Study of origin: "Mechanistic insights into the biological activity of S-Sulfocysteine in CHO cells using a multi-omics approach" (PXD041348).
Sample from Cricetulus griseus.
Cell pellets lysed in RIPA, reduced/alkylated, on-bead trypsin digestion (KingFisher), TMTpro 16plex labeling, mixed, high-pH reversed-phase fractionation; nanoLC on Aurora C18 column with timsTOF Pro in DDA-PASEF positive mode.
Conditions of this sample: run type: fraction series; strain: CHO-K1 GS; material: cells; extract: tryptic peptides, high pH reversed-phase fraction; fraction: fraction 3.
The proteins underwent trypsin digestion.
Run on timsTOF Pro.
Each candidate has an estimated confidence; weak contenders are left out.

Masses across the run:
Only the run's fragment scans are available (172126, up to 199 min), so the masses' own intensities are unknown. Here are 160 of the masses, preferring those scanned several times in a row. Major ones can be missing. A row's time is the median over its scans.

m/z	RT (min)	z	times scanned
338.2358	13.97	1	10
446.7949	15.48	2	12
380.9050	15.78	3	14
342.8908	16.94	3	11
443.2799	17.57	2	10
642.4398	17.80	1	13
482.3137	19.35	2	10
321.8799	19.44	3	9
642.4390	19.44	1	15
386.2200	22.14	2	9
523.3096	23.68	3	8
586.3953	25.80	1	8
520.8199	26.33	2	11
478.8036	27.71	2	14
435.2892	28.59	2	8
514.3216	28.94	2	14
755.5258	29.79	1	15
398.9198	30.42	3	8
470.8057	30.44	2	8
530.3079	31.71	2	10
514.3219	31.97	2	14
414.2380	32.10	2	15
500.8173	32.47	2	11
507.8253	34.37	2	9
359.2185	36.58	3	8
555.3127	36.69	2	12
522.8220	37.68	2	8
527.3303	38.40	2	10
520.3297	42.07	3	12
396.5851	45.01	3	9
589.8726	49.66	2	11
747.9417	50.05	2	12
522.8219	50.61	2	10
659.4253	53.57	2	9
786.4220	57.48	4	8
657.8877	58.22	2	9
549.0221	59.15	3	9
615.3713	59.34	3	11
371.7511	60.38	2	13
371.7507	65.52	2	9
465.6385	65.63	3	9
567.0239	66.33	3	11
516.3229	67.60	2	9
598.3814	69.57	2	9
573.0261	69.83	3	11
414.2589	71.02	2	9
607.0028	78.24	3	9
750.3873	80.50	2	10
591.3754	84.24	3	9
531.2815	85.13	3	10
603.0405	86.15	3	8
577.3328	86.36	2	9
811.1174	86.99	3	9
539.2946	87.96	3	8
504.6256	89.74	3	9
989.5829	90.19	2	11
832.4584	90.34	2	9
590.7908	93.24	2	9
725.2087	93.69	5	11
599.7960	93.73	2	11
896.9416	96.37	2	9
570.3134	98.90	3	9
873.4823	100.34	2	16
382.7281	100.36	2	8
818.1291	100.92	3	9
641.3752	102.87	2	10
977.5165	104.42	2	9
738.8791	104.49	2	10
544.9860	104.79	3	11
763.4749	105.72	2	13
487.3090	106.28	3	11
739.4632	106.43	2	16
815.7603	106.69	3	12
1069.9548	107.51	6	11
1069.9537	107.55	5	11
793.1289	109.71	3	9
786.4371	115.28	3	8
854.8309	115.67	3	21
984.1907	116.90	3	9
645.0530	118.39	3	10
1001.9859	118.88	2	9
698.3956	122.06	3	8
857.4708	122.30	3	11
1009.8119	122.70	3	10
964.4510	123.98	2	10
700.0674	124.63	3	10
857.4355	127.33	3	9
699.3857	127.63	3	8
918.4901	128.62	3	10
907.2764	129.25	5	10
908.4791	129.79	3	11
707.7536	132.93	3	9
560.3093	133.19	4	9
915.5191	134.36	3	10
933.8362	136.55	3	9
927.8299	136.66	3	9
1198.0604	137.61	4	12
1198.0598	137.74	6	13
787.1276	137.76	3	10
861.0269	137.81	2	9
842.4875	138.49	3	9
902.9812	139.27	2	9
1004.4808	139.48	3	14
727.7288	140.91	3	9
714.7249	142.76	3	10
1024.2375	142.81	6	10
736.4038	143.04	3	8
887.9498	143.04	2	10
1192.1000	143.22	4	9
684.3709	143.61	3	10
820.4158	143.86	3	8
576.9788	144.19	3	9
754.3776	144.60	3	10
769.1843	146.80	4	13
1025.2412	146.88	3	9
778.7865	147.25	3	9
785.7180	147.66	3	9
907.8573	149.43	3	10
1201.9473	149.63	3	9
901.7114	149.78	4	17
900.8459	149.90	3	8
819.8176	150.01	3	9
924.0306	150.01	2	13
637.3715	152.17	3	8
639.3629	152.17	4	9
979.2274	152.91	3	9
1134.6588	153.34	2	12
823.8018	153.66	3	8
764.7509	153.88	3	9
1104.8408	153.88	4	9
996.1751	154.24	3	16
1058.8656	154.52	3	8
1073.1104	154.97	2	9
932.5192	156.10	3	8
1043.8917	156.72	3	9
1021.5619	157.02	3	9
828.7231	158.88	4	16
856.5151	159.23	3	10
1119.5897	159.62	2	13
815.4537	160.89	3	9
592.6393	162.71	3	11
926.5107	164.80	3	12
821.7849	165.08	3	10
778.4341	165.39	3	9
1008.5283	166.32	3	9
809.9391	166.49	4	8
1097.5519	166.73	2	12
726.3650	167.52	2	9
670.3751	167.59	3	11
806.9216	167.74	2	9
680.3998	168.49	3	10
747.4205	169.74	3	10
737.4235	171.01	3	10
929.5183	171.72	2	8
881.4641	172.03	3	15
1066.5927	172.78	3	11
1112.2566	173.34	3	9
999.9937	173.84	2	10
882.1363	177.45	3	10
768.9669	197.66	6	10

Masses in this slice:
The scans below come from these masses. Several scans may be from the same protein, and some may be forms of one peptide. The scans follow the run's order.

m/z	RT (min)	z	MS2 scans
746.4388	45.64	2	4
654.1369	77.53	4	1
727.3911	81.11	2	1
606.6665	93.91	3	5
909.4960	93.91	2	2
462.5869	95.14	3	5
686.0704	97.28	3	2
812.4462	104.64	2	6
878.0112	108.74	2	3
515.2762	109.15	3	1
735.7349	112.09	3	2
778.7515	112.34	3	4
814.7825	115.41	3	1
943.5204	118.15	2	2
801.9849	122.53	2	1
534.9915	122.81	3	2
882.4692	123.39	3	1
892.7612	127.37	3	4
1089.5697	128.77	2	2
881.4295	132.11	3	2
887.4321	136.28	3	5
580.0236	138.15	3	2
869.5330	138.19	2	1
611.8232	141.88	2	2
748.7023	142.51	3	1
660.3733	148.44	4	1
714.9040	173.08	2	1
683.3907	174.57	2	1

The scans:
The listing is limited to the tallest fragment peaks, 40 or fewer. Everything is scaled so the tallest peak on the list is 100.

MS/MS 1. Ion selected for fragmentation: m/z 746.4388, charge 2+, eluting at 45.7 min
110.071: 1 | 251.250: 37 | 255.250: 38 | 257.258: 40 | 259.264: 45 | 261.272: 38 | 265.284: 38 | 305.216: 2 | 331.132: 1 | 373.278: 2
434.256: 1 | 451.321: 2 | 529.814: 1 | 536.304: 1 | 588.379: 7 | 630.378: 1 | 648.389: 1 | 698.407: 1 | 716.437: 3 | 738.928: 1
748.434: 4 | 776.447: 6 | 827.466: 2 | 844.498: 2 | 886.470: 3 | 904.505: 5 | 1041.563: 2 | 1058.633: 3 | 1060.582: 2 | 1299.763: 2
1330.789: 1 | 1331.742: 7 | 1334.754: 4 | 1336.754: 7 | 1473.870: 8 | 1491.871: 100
Match: (tmtpro)-ETLQQHK(tmtpro) (highly likely)
Matched peaks: 1491.871: parent; 588.379: y2; 776.447: b4; 904.505: b5; 716.437: y3; 1058.633: y6; 451.321: y1; 827.466: y4-NH3; 844.498: y4; 305.216: intact tag; 1041.563: b6; 434.256: b1; 630.378: b3-H2O; 648.389: b3; 110.071: immonium H; 529.814: y6^2

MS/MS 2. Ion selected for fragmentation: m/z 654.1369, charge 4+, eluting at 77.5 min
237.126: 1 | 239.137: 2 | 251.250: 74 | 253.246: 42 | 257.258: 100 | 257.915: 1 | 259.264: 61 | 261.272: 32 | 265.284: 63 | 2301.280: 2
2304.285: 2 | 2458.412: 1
Match: (tmtpro)-EGVK(tmtpro)FDESEK(tmtpro)TK(tmtpro) (about even)
Matched peaks: none made

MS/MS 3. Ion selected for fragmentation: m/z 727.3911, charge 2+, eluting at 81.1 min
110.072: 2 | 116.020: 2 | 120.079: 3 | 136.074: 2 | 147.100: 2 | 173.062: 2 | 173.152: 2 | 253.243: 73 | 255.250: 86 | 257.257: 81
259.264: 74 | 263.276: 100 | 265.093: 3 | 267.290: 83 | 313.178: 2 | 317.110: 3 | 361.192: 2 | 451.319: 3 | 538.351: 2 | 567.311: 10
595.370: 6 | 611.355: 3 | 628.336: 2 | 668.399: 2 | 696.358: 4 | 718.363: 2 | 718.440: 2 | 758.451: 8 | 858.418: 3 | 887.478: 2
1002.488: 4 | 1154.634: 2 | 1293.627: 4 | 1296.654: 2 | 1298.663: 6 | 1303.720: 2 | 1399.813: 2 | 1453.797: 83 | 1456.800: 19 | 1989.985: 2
Match: (tmtpro)-FDEYGSK(tmtpro) (highly likely)
Matched peaks: 567.311: b2; 758.451: y4; 595.370: y3; 1002.488: y6; 696.358: b3; 120.079: immonium F; 451.319: y1; 136.074: immonium Y; 538.351: y2; 887.478: y5

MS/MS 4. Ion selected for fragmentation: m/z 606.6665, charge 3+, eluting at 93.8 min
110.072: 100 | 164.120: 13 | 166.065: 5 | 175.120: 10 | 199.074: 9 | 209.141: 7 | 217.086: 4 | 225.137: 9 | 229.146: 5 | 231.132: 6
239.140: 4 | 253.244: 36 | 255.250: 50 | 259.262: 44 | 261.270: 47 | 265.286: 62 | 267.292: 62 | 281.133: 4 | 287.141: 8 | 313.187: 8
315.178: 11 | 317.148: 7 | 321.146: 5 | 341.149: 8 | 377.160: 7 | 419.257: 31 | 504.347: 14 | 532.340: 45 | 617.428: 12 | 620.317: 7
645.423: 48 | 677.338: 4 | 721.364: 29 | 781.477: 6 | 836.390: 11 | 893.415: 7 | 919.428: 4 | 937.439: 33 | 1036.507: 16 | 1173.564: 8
Match: (tmtpro)-NLLHVTDTGVGMTR (almost certain)
Matched peaks: 110.072: immonium H; 645.423: b3; 532.340: b2; 937.439: y9; 419.257: b1; 721.364: y7; 1036.507: y10; 504.347: a2; 617.428: a3; 836.390: y8; 175.120: y1; 1173.564: y11; 620.317: y6; 919.428: y9-H2O

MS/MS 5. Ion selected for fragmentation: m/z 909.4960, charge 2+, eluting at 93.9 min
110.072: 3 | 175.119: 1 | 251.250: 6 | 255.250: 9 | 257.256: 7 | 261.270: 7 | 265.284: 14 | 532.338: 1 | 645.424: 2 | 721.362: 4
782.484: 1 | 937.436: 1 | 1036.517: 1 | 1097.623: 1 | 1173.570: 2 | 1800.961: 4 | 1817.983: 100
The same neutral mass as scan 4, in a different charge state and at about the same time. Recurring here: scan 4's b2, b3, y1, y7, y9, y10 and y11.
Match: (tmtpro)-NLLHVTDTGVGMTR (highly likely)
Matched peaks: 1817.983: parent; 721.362: y7; 110.072: immonium H; 645.424: b3; 1173.570: y11; 175.119: y1; 937.436: y9; 1036.517: y10; 782.484: b4; 1097.623: b7; 532.338: b2

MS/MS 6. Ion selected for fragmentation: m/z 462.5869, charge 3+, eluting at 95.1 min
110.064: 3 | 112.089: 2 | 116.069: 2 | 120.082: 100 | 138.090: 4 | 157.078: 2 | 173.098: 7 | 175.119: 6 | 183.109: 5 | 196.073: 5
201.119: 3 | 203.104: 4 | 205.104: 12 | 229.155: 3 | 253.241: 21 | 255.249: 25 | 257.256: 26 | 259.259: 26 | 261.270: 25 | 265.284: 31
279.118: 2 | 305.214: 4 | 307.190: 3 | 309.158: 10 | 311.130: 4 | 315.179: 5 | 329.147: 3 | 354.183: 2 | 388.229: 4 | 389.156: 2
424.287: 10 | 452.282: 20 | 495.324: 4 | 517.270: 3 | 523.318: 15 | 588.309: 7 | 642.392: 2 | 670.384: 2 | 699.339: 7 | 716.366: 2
Match: (tmtpro)-FAFQAEVNR (almost certain)
Matched peaks: 120.082: immonium F; 452.282: b1; 523.318: b2; 424.287: a1; 588.309: y5; 699.339: y6-NH3; 175.119: y1; 388.229: y3; 305.214: intact tag; 495.324: a2; 517.270: y4; 329.147: internal-QAE; 670.384: b3; 642.392: a3; 716.366: y6

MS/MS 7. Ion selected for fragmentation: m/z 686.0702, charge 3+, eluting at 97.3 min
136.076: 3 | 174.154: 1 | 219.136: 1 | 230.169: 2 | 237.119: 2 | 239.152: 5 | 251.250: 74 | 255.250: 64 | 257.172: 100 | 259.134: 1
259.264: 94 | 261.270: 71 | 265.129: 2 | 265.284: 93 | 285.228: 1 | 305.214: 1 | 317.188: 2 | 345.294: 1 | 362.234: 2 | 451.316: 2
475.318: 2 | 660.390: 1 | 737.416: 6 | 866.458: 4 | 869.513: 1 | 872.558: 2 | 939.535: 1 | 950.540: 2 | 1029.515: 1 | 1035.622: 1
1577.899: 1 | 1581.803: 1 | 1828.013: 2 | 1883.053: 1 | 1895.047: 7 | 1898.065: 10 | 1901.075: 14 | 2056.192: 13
Match: (tmtpro)-GLFDEYGSK(tmtpro)K(tmtpro) (highly likely)
Matched peaks: 2056.192: parent; 737.416: b4; 866.458: b5; 136.076: immonium Y; 451.316: y1; 362.234: b1; 475.318: b2; 660.390: y6^2; 1029.515: b6; 305.214: intact tag

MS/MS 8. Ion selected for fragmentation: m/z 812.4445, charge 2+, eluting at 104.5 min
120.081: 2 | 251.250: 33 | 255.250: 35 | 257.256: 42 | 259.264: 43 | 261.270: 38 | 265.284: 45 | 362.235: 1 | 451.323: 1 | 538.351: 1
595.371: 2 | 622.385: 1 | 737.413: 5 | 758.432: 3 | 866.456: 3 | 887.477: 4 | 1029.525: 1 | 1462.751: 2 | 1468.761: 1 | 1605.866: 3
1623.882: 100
Relative to scan 3, the neutral mass is about 170.11 Da heavier. The peaks in common include that scan's y1, y2, y3 and y5. Shifted by that mass: scan 3's b2 to 737.413 (b4 here), b3 to 866.456 (b5 here).
Match: (tmtpro)-GLFDEYGSK(tmtpro) (highly likely)
Matched peaks: 1623.882: parent; 737.413: b4; 887.477: y5; 866.456: b5; 758.432: y4; 595.371: y3; 120.081: immonium F; 622.385: b3; 362.235: b1; 451.323: y1; 538.351: y2; 1029.525: b6

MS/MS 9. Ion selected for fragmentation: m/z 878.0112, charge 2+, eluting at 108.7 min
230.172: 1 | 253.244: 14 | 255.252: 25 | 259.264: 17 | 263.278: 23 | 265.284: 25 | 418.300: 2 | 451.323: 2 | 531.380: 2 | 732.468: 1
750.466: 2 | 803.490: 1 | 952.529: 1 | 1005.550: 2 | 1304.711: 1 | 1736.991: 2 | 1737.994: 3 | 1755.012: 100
Match: (tmtpro)-LISNASDALDK(tmtpro) (highly likely)
Matched peaks: 1755.012: parent; 750.466: y4; 418.300: b1; 451.323: y1; 531.380: b2; 1005.550: b7; 732.468: b4; 1304.711: b10; 803.490: b5; 952.529: y6

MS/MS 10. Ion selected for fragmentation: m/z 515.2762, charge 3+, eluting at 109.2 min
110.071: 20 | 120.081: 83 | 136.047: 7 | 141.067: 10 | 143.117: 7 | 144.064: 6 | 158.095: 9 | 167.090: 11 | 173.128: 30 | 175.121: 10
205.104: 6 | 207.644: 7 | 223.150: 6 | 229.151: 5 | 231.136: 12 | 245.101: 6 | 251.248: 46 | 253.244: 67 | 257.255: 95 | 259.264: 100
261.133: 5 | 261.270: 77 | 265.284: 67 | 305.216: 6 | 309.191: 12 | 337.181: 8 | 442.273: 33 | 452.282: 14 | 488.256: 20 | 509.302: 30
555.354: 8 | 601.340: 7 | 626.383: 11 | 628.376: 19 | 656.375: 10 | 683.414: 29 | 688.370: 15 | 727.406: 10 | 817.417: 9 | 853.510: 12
Match: (tmtpro)-FGFAESIANQR (almost certain)
Matched peaks: 120.081: immonium F; 509.302: b2; 488.256: y4; 628.376: a3; 688.370: y6; 452.282: b1; 727.406: b4; 175.121: y1; 656.375: b3; 158.095: y1-NH3; 817.417: y7; 601.340: y5; 305.216: intact tag

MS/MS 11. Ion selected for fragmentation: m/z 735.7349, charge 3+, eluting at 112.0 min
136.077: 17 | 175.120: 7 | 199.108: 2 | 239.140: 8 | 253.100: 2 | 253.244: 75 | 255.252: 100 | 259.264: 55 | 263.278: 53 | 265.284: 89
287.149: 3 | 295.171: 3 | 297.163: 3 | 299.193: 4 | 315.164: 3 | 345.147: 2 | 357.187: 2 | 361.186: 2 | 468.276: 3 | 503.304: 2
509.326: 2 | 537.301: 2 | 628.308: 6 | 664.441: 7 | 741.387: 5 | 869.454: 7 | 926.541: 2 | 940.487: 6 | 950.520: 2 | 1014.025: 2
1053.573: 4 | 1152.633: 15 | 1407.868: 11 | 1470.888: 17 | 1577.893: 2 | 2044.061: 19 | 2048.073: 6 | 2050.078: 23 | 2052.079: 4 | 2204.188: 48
Match: (tmtpro)-YC(cam)IQALPEFDGK(tmtpro)R (highly likely)
Matched peaks: 136.077: immonium Y; 1152.633: y7; 175.120: y1; 664.441: y3; 869.454: b4; 628.308: b2; 940.487: b5; 741.387: b3; 1053.573: b6; 468.276: b1; 1577.893: y11; 926.541: y5

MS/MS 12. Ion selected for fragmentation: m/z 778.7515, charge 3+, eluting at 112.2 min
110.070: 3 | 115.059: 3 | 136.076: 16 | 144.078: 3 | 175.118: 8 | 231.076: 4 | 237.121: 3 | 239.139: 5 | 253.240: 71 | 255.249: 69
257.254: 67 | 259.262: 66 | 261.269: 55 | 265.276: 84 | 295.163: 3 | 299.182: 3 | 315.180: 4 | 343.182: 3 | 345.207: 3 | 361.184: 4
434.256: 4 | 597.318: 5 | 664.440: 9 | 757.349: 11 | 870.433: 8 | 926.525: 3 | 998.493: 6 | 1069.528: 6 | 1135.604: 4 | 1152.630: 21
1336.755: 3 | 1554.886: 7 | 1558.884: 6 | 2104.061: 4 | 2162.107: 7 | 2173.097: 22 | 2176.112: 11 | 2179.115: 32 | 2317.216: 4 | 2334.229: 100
Compared with scan 11, this peptide measures about 129.05 Da heavier. Recurring here: that scan's y1, y3 and y7. Shifted by that mass: scan 11's b1 to 597.318 (b2 here), b2 to 757.349 (b3 here), b3 to 870.433 (b4 here), b4 to 998.493 (b5 here), b5 to 1069.528 (b6 here).
Match: (tmtpro)-EYC(cam)IQALPEFDGK(tmtpro)R (highly likely)
Matched peaks: 2334.229: parent; 1152.630: y7; 136.076: immonium Y; 757.349: b3; 664.440: y3; 175.118: y1; 870.433: b4; 998.493: b5; 1069.528: b6; 597.318: b2; 1135.604: y7-NH3; 434.256: b1; 1336.755: y9

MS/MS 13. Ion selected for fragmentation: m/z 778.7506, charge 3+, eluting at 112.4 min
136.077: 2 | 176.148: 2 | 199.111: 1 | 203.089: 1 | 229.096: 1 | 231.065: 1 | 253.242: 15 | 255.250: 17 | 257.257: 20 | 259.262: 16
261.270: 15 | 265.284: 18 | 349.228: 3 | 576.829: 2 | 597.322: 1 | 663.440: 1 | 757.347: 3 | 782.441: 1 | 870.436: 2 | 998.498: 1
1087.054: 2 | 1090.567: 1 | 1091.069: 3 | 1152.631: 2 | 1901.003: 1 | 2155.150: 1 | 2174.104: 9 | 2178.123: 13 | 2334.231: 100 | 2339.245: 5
Same precursor as scan 12 and at about the same time. The peaks in common include that scan's b2, b3, b4, b5 and y7.
Match: (tmtpro)-EYC(cam)IQALPEFDGK(tmtpro)R (highly likely)
Matched peaks: 757.347: b3; 576.829: y7^2; 1152.631: y7; 136.077: immonium Y; 870.436: b4; 1901.003: y13; 998.498: b5; 597.322: b2

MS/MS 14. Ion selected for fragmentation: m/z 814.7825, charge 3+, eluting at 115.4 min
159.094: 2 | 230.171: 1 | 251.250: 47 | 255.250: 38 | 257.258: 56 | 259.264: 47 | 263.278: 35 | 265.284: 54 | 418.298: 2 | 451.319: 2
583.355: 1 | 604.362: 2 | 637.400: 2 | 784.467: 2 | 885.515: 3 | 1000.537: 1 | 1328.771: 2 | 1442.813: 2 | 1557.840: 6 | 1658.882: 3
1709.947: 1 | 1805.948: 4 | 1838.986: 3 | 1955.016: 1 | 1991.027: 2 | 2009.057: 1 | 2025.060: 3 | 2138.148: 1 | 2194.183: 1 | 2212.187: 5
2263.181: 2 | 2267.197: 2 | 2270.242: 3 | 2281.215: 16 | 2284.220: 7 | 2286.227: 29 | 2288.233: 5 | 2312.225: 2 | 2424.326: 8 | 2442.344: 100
Match: (tmtpro)-IADEK(tmtpro)YNDTFWK(tmtpro) (highly likely)
Matched peaks: 2442.344: parent; 1557.840: b8; 1805.948: b10; 1838.986: y9; 2025.060: y11; 885.515: y4; 1658.882: b9; 637.400: y2; 604.362: b3; 451.319: y1; 159.094: immonium W; 1328.771: b6; 784.467: y3; 1442.813: b7; 418.298: b1; 1709.947: y8; 1000.537: y5; 583.355: b5^2

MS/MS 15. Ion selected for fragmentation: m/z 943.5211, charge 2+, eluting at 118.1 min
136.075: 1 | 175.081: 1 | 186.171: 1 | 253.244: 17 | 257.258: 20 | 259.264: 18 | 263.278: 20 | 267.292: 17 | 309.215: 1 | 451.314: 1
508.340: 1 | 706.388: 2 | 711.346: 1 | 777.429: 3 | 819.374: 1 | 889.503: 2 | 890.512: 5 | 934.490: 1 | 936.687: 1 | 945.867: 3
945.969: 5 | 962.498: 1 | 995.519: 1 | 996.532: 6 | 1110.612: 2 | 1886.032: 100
Match: (tmtpro)-C(cam)IQALPEFDGK(tmtpro) (highly likely)
Matched peaks: 1886.032: parent; 996.532: y6; 890.512: b5; 777.429: b4; 706.388: b3; 508.340: y2; 451.314: y1

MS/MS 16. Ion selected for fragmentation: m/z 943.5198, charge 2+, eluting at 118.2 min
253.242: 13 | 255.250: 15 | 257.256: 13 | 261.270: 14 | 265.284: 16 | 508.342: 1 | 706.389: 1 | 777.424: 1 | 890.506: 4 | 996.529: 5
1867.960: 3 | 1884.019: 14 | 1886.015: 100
Same precursor as scan 15 and at about the same time. Shared peaks include scan 15's b3, b4, b5, y2 and y6.
Match: (tmtpro)-C(cam)IQALPEFDGK(tmtpro) (highly likely)
Matched peaks: 996.529: y6; 890.506: b5; 777.424: b4; 706.389: b3; 508.342: y2

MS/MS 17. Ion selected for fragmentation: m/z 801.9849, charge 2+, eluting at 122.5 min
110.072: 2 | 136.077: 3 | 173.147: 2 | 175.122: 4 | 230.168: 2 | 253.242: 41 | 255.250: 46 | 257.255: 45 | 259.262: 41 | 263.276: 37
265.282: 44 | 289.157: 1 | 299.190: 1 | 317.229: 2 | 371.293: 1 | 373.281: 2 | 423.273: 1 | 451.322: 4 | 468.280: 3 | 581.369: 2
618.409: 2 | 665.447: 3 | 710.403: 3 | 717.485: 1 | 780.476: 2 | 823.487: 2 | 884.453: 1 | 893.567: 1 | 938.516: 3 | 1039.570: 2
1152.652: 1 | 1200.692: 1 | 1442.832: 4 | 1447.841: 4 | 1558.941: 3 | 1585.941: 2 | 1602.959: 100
Match: (tmtpro)-YLELDTIK(tmtpro) (highly likely)
Matched peaks: 1602.959: parent; 451.322: y1; 938.516: b5; 665.447: y3; 710.403: b3; 468.280: b1; 136.077: immonium Y; 780.476: y4; 823.487: b4; 1039.570: b6; 581.369: b2; 893.567: y5; 1152.652: b7

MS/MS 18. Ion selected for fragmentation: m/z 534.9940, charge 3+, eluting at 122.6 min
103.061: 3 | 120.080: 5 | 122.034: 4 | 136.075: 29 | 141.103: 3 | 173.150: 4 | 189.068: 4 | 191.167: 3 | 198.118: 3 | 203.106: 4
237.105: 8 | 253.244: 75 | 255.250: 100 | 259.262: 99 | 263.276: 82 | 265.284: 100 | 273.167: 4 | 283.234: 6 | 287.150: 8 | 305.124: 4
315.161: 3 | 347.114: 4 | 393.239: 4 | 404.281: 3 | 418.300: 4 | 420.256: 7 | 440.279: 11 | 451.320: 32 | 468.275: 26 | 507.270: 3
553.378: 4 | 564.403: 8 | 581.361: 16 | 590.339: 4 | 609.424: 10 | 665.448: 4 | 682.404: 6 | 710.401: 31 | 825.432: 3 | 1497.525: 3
Same neutral mass as scan 17, at another charge and at about the same time. Shared peaks include that scan's b1, b2, b3, y1 and y3.
Match: (tmtpro)-YLELDTIK(tmtpro) (almost certain)
Matched peaks: 451.320: y1; 710.401: b3; 136.075: immonium Y; 468.275: b1; 581.361: b2; 440.279: a1; 564.403: y2; 682.404: a3; 665.448: y3

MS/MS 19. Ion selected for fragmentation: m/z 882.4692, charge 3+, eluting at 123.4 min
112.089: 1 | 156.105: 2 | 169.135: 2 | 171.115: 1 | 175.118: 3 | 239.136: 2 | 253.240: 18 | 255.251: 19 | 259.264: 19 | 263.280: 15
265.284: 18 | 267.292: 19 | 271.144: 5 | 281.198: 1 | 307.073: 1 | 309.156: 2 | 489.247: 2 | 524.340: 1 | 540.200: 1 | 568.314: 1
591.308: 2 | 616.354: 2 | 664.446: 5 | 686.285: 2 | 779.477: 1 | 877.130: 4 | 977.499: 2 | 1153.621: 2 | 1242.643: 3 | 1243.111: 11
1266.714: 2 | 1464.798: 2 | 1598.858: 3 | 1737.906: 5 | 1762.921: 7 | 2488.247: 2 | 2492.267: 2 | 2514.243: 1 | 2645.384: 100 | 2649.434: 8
Match: (tmtpro)-PVDEYC(cam)IQALPEFDGK(tmtpro)R (more likely than not)
Matched peaks: 2645.384: parent; 1737.906: y12; 664.446: y3; 175.118: y1; 1464.798: y10; 616.354: b3; 568.314: y7-NH3^2; 779.477: y4

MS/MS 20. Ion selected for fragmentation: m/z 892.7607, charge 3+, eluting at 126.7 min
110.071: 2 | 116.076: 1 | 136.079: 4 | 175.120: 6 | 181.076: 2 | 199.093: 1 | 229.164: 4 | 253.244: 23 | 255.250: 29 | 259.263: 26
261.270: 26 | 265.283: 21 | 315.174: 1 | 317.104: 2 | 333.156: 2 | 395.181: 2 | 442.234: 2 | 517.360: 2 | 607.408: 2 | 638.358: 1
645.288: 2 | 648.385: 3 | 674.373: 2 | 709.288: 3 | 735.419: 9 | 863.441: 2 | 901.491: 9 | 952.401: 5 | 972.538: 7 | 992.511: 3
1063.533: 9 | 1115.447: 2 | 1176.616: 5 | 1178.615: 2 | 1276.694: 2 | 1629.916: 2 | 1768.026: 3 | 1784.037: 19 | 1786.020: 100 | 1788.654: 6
Match: (tmtpro)-LTESPC(cam)ALVASQYGWSGNM(ox)ER (highly likely)
Matched peaks: 1063.533: b7; 735.419: b4; 175.120: y1; 1176.616: b8; 952.401: y8; 709.288: y6; 992.511: b6; 648.385: b3; 645.288: y6-CH4SO; 1115.447: y9

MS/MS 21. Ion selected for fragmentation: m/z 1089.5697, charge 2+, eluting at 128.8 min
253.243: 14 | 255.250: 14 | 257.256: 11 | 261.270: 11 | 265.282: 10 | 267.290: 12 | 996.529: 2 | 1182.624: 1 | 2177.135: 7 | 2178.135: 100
Match: (tmtpro)-EYC(cam)IQALPEFDGK(tmtpro) (about even)
Matched peaks: 2178.135: parent; 996.529: y6; 1182.624: b7

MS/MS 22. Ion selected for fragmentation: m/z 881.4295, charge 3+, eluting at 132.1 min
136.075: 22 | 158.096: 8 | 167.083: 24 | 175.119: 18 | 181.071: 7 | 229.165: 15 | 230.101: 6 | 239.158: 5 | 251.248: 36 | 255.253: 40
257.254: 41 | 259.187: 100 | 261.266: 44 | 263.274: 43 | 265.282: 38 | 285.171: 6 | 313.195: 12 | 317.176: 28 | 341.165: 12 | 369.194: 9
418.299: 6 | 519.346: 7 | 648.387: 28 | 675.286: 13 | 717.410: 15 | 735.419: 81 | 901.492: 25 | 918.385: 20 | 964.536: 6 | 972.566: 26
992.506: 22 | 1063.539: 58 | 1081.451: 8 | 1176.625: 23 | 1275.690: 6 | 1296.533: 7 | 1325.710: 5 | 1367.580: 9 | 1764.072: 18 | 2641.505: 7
Relative to scan 20, this peptide measures about 33.99 Da lighter. The peaks in common include that scan's b3, b4, b6, b7, b8 and y1. Moved by the same mass: that scan's y6 to 675.286, y9 to 1081.451.
Match: (tmtpro)-LTESPC(cam)ALVASQYGWS(-h2o)GNMER (about even); (tmtpro)-LTESPC(cam)ALVASQYGWSGNME(-h2o)R (less likely)
Positional isomers that this scan does not fully resolve.
Matched peaks, taking the likeliest candidate: 735.419: b4; 1063.539: b7; 648.387: b3; 1176.625: b8; 992.506: b6; 136.075: immonium Y; 918.385: y8; 175.119: y1; 717.410: b4-H2O; 675.286: y6; 1367.580: y12; 1081.451: y9; 1296.533: y11; 519.346: b2; 1275.690: b9; 418.299: b1

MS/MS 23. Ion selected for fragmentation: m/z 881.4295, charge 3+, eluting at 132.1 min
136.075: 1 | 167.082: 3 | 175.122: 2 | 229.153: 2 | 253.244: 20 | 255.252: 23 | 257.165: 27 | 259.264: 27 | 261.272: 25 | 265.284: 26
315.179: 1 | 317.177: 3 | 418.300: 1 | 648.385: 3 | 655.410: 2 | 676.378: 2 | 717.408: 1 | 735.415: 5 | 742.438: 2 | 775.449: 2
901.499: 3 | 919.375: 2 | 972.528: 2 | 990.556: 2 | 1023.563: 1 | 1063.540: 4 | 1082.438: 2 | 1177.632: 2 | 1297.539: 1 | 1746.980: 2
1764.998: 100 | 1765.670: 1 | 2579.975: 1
Match: (tmtpro)-LTESPC(cam)ALVAS(-h2o)QYGWSGNMER (less likely)
Matched peaks: 735.415: b4; 1063.540: b7; 648.385: b3; 1082.438: y9-NH3; 175.122: y1; 919.375: y8-NH3; 418.300: b1; 136.075: immonium Y; 717.408: b4-H2O

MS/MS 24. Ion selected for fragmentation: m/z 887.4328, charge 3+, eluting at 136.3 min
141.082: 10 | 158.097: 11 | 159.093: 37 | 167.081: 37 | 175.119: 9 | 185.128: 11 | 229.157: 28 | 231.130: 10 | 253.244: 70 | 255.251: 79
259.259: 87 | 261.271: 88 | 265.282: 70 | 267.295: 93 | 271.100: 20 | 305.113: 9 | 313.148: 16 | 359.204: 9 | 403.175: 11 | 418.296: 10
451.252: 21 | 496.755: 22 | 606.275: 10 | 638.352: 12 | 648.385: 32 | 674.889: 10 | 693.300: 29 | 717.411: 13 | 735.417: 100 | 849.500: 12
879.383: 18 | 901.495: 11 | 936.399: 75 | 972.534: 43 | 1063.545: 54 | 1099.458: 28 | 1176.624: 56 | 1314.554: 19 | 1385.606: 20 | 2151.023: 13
Against scan 20, the neutral mass is about 15.98 Da lighter. Shared peaks include scan 20's b3, b4, b7, b8 and y1. Moved by the same mass: that scan's y6 to 693.300, y8 to 936.399, y9 to 1099.458.
Match: (tmtpro)-LTESPC(cam)ALVASQYGWSGNMER (almost certain)
Matched peaks: 735.417: b4; 936.399: y8; 1176.624: b8; 1063.545: b7; 159.093: immonium W; 648.385: b3; 693.300: y6; 1099.458: y9; 1385.606: y12; 1314.554: y11; 879.383: y7; 717.411: b4-H2O; 606.275: y5; 418.296: b1; 175.119: y1

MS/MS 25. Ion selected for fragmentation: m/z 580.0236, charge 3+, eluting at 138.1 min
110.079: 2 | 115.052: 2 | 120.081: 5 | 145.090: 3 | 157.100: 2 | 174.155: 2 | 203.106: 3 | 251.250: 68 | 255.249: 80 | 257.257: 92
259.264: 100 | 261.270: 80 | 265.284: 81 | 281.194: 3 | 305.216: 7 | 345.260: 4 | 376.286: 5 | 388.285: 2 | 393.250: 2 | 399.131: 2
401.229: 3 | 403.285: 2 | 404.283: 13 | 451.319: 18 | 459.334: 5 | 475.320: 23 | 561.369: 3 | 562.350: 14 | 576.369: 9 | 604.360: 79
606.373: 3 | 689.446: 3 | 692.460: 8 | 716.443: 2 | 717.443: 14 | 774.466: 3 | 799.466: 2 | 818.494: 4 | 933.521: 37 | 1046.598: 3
Match: (tmtpro)-VAEITDLIQK(tmtpro) (almost certain)
Matched peaks: 604.360: b3; 933.521: b6; 475.320: b2; 451.319: y1; 562.350: y2-NH3; 717.443: b4; 404.283: b1; 576.369: a3; 692.460: y3; 305.216: intact tag; 376.286: a1; 818.494: b5; 561.369: y2-H2O; 1046.598: b7; 689.446: a4

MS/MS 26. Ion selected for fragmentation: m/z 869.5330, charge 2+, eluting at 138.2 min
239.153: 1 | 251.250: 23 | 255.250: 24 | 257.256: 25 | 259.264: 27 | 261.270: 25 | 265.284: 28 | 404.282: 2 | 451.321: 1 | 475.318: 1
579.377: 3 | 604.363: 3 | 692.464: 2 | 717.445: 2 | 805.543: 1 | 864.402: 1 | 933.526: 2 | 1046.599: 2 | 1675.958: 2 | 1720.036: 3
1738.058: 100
The same neutral mass as scan 25, in a different charge state and at about the same time. Shared peaks include that scan's b1, b2, b3, b4, b6, b7, y1 and y3.
Match: (tmtpro)-VAEITDLIQK(tmtpro) (highly likely)
Matched peaks: 1738.058: parent; 604.363: b3; 579.377: y2; 404.282: b1; 933.526: b6; 692.464: y3; 1046.599: b7; 717.445: b4; 805.543: y4; 451.321: y1; 475.318: b2

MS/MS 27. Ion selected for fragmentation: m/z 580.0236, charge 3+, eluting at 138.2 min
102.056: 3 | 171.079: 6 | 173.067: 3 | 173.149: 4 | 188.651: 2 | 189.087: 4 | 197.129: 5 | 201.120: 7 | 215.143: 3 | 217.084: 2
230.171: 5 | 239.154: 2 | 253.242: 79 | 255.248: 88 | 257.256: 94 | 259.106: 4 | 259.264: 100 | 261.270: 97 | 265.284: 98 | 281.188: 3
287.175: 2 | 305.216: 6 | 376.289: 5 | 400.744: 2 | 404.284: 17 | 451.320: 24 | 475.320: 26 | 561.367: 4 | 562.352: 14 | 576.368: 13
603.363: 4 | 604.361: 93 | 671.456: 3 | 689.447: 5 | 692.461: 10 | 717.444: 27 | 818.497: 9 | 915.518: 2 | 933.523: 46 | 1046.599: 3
Same precursor as scan 25 and at about the same time. The peaks in common include scan 25's b2, b3, b4, b5, b6, b7, y1 and y3.
Match: (tmtpro)-VAEITDLIQK(tmtpro) (almost certain)
Matched peaks: 604.361: b3; 933.523: b6; 717.444: b4; 475.320: b2; 451.320: y1; 404.284: b1; 562.352: y2-NH3; 576.368: a3; 692.461: y3; 818.497: b5; 305.216: intact tag; 689.447: a4; 376.289: a1; 561.367: y2-H2O; 1046.599: b7; 102.056: immonium E; 915.518: b6-H2O

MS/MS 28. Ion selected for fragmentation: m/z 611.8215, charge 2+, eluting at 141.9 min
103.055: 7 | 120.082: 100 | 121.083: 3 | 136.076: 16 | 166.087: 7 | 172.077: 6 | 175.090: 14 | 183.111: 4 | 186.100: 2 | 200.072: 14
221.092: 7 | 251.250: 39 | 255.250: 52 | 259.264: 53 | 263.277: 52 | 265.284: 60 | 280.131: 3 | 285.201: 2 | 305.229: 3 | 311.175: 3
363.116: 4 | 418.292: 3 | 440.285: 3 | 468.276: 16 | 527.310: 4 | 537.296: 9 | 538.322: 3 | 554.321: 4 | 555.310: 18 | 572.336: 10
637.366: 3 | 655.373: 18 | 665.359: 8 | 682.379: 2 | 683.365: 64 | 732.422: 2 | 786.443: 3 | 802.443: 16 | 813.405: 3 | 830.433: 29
Match: (tmtpro)-YSQFINF (almost certain)
Matched peaks: 120.082: immonium F; 683.365: b3; 830.433: b4; 555.310: b2; 655.373: a3; 468.276: b1; 802.443: a4; 136.076: immonium Y; 537.296: b2-H2O; 665.359: b3-H2O; 166.087: y1; 527.310: a2; 440.285: a1; 813.405: b4-NH3; 280.131: y2

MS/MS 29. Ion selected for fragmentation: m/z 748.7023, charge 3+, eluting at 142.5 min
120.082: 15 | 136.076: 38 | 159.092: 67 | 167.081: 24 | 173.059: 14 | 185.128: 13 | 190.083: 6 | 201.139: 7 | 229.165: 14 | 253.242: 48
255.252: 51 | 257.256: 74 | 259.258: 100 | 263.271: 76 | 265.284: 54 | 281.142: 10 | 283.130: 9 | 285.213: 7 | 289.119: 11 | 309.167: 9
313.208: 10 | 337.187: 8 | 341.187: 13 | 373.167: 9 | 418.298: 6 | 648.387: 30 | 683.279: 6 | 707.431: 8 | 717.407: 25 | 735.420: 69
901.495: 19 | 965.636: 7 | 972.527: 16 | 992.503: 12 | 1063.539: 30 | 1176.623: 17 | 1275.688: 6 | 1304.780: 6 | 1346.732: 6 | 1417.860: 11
Against scan 24, the neutral mass is about 416.19 Da lighter. The peaks in common include that scan's b1, b3, b4, b7 and b8. Moved by the same mass: that scan's y5 to 190.083 (y2 here), y9 to 683.279 (y6 here).
Match: (tmtpro)-LTESPC(cam)ALVASQYGWSGN (almost certain)
Matched peaks: 735.420: b4; 159.092: immonium W; 136.076: immonium Y; 1063.539: b7; 648.387: b3; 717.407: b4-H2O; 1176.623: b8; 992.503: b6; 190.083: y2; 683.279: y6; 1346.732: b10; 1275.688: b9; 418.298: b1

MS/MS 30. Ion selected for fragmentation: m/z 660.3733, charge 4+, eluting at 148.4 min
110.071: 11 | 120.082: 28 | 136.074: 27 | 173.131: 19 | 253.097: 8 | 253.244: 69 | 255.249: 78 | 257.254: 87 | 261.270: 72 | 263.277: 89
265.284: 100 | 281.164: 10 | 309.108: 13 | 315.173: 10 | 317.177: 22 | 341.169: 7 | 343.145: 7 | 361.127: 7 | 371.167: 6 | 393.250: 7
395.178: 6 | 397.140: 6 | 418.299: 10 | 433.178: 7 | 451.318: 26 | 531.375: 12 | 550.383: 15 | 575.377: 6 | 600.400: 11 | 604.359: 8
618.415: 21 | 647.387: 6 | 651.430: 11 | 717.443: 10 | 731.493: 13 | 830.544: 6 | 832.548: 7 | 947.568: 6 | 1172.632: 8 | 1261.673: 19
Match: (tmtpro)-LISLTDENALAGNEELTVK(tmtpro) (almost certain)
Matched peaks: 451.318: y1; 618.415: b3; 1261.673: b9; 550.383: y2; 731.493: b4; 531.375: b2; 600.400: b3-H2O; 651.430: y3; 418.299: b1; 1172.632: b8-H2O; 832.548: b5; 947.568: b6

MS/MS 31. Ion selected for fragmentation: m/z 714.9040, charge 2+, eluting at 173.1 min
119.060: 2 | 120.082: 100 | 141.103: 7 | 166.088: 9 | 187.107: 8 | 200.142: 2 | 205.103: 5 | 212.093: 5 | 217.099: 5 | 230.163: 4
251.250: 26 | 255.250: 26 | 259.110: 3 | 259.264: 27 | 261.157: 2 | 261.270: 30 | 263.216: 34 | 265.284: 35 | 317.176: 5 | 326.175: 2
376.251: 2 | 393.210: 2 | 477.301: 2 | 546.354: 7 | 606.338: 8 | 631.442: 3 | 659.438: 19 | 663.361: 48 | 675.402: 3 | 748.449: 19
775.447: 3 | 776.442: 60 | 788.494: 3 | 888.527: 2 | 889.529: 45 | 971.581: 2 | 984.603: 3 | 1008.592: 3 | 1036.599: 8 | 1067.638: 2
Match: (tmtpro)-ATEGILFFNL (almost certain)
Matched peaks: 120.082: immonium F; 776.442: b5; 663.361: b4; 889.529: b6; 748.449: a5; 606.338: b3; 1036.599: b7; 376.251: b1; 477.301: b2; 393.210: y3; 261.157: internal-LF

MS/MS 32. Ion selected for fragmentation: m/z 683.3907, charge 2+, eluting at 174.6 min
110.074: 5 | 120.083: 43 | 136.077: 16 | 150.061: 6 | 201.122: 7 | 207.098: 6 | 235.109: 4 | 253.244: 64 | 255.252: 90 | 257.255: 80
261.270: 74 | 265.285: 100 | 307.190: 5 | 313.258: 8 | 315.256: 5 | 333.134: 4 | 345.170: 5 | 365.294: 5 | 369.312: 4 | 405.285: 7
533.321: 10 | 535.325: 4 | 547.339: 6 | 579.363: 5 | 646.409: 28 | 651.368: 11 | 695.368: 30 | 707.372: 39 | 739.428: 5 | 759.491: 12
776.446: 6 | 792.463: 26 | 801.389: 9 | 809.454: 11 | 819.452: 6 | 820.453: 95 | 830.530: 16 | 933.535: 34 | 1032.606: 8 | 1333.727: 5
Match: (tmtpro)-VMDGLLVIAM (almost certain)
Matched peaks: 820.453: b5; 707.372: b4; 933.535: b6; 792.463: a5; 1032.606: b7; 150.061: y1; 535.325: b2

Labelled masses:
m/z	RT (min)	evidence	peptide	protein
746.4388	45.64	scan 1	(tmtpro)-ETLQQHK(tmtpro)	Hsp90b1
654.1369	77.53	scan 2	(tmtpro)-EGVK(tmtpro)FDESEK(tmtpro)TK(tmtpro) (uncertain)	Hsp90b1, if the peptide is right
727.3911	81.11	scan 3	(tmtpro)-FDEYGSK(tmtpro)	Hsp90b1
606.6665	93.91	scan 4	(tmtpro)-NLLHVTDTGVGMTR	Hsp90b1
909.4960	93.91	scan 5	(tmtpro)-NLLHVTDTGVGMTR	Hsp90b1
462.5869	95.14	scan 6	(tmtpro)-FAFQAEVNR	Hsp90b1
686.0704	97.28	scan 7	(tmtpro)-GLFDEYGSK(tmtpro)K(tmtpro)	Hsp90b1
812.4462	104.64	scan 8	(tmtpro)-GLFDEYGSK(tmtpro)	Hsp90b1
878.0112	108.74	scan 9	(tmtpro)-LISNASDALDK(tmtpro)	Hsp90b1
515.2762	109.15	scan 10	(tmtpro)-FGFAESIANQR	Exosc9
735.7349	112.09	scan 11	(tmtpro)-YC(cam)IQALPEFDGK(tmtpro)R	Hsp90b1
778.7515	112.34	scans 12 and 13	(tmtpro)-EYC(cam)IQALPEFDGK(tmtpro)R	Hsp90b1
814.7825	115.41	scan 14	(tmtpro)-IADEK(tmtpro)YNDTFWK(tmtpro)	Hsp90b1
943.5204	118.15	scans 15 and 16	(tmtpro)-C(cam)IQALPEFDGK(tmtpro)	Hsp90b1
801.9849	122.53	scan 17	(tmtpro)-YLELDTIK(tmtpro)	Hsp90b1
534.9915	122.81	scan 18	(tmtpro)-YLELDTIK(tmtpro)	Hsp90b1
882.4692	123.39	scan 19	(tmtpro)-PVDEYC(cam)IQALPEFDGK(tmtpro)R (uncertain)	Hsp90b1, if the peptide is right
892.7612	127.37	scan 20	(tmtpro)-LTESPC(cam)ALVASQYGWSGNM(ox)ER	Hsp90b1
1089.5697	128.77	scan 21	(tmtpro)-EYC(cam)IQALPEFDGK(tmtpro) (uncertain)	Hsp90b1, if the peptide is right
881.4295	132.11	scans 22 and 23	(tmtpro)-LTESPC(cam)ALVASQYGWS(-h2o)GNMER (site uncertain)	Hsp90b1
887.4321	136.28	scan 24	(tmtpro)-LTESPC(cam)ALVASQYGWSGNMER	Hsp90b1
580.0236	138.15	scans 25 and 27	(tmtpro)-VAEITDLIQK(tmtpro)	Exosc9
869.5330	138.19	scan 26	(tmtpro)-VAEITDLIQK(tmtpro)	Exosc9
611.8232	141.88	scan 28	(tmtpro)-YSQFINF	Hsp90b1
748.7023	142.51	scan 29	(tmtpro)-LTESPC(cam)ALVASQYGWSGN	Hsp90b1
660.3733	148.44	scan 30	(tmtpro)-LISLTDENALAGNEELTVK(tmtpro)	Hsp90b1
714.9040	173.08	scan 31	(tmtpro)-ATEGILFFNL	Exosc9
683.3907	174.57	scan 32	(tmtpro)-VMDGLLVIAM	Exosc9

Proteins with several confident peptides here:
- Scans 1, 3, 4, 5, 6, 7, 8, 9, 11, 12, 13, 14, 15, 16, 17, 18, 20, 22, 24, 28, 29 and 30: 16 peptides of Endoplasmin (Hsp90b1, G3HQM6). These scans cover residues 76-84, 104-114, 117-135, 143-156, 258-265, 271-277, 396-405, 449-455, 475-486, 574-587 and 640-660 of its 803 residues. Scans 2, 19, 21 and 23 may belong here too.
- Scans 10, 25, 26, 27, 31 and 32: 4 peptides of Exosome complex component RRP45 (Exosc9, A0A061IRB6). These scans cover residues 71-80, 216-225, 258-267 and 282-292 of its 437 residues.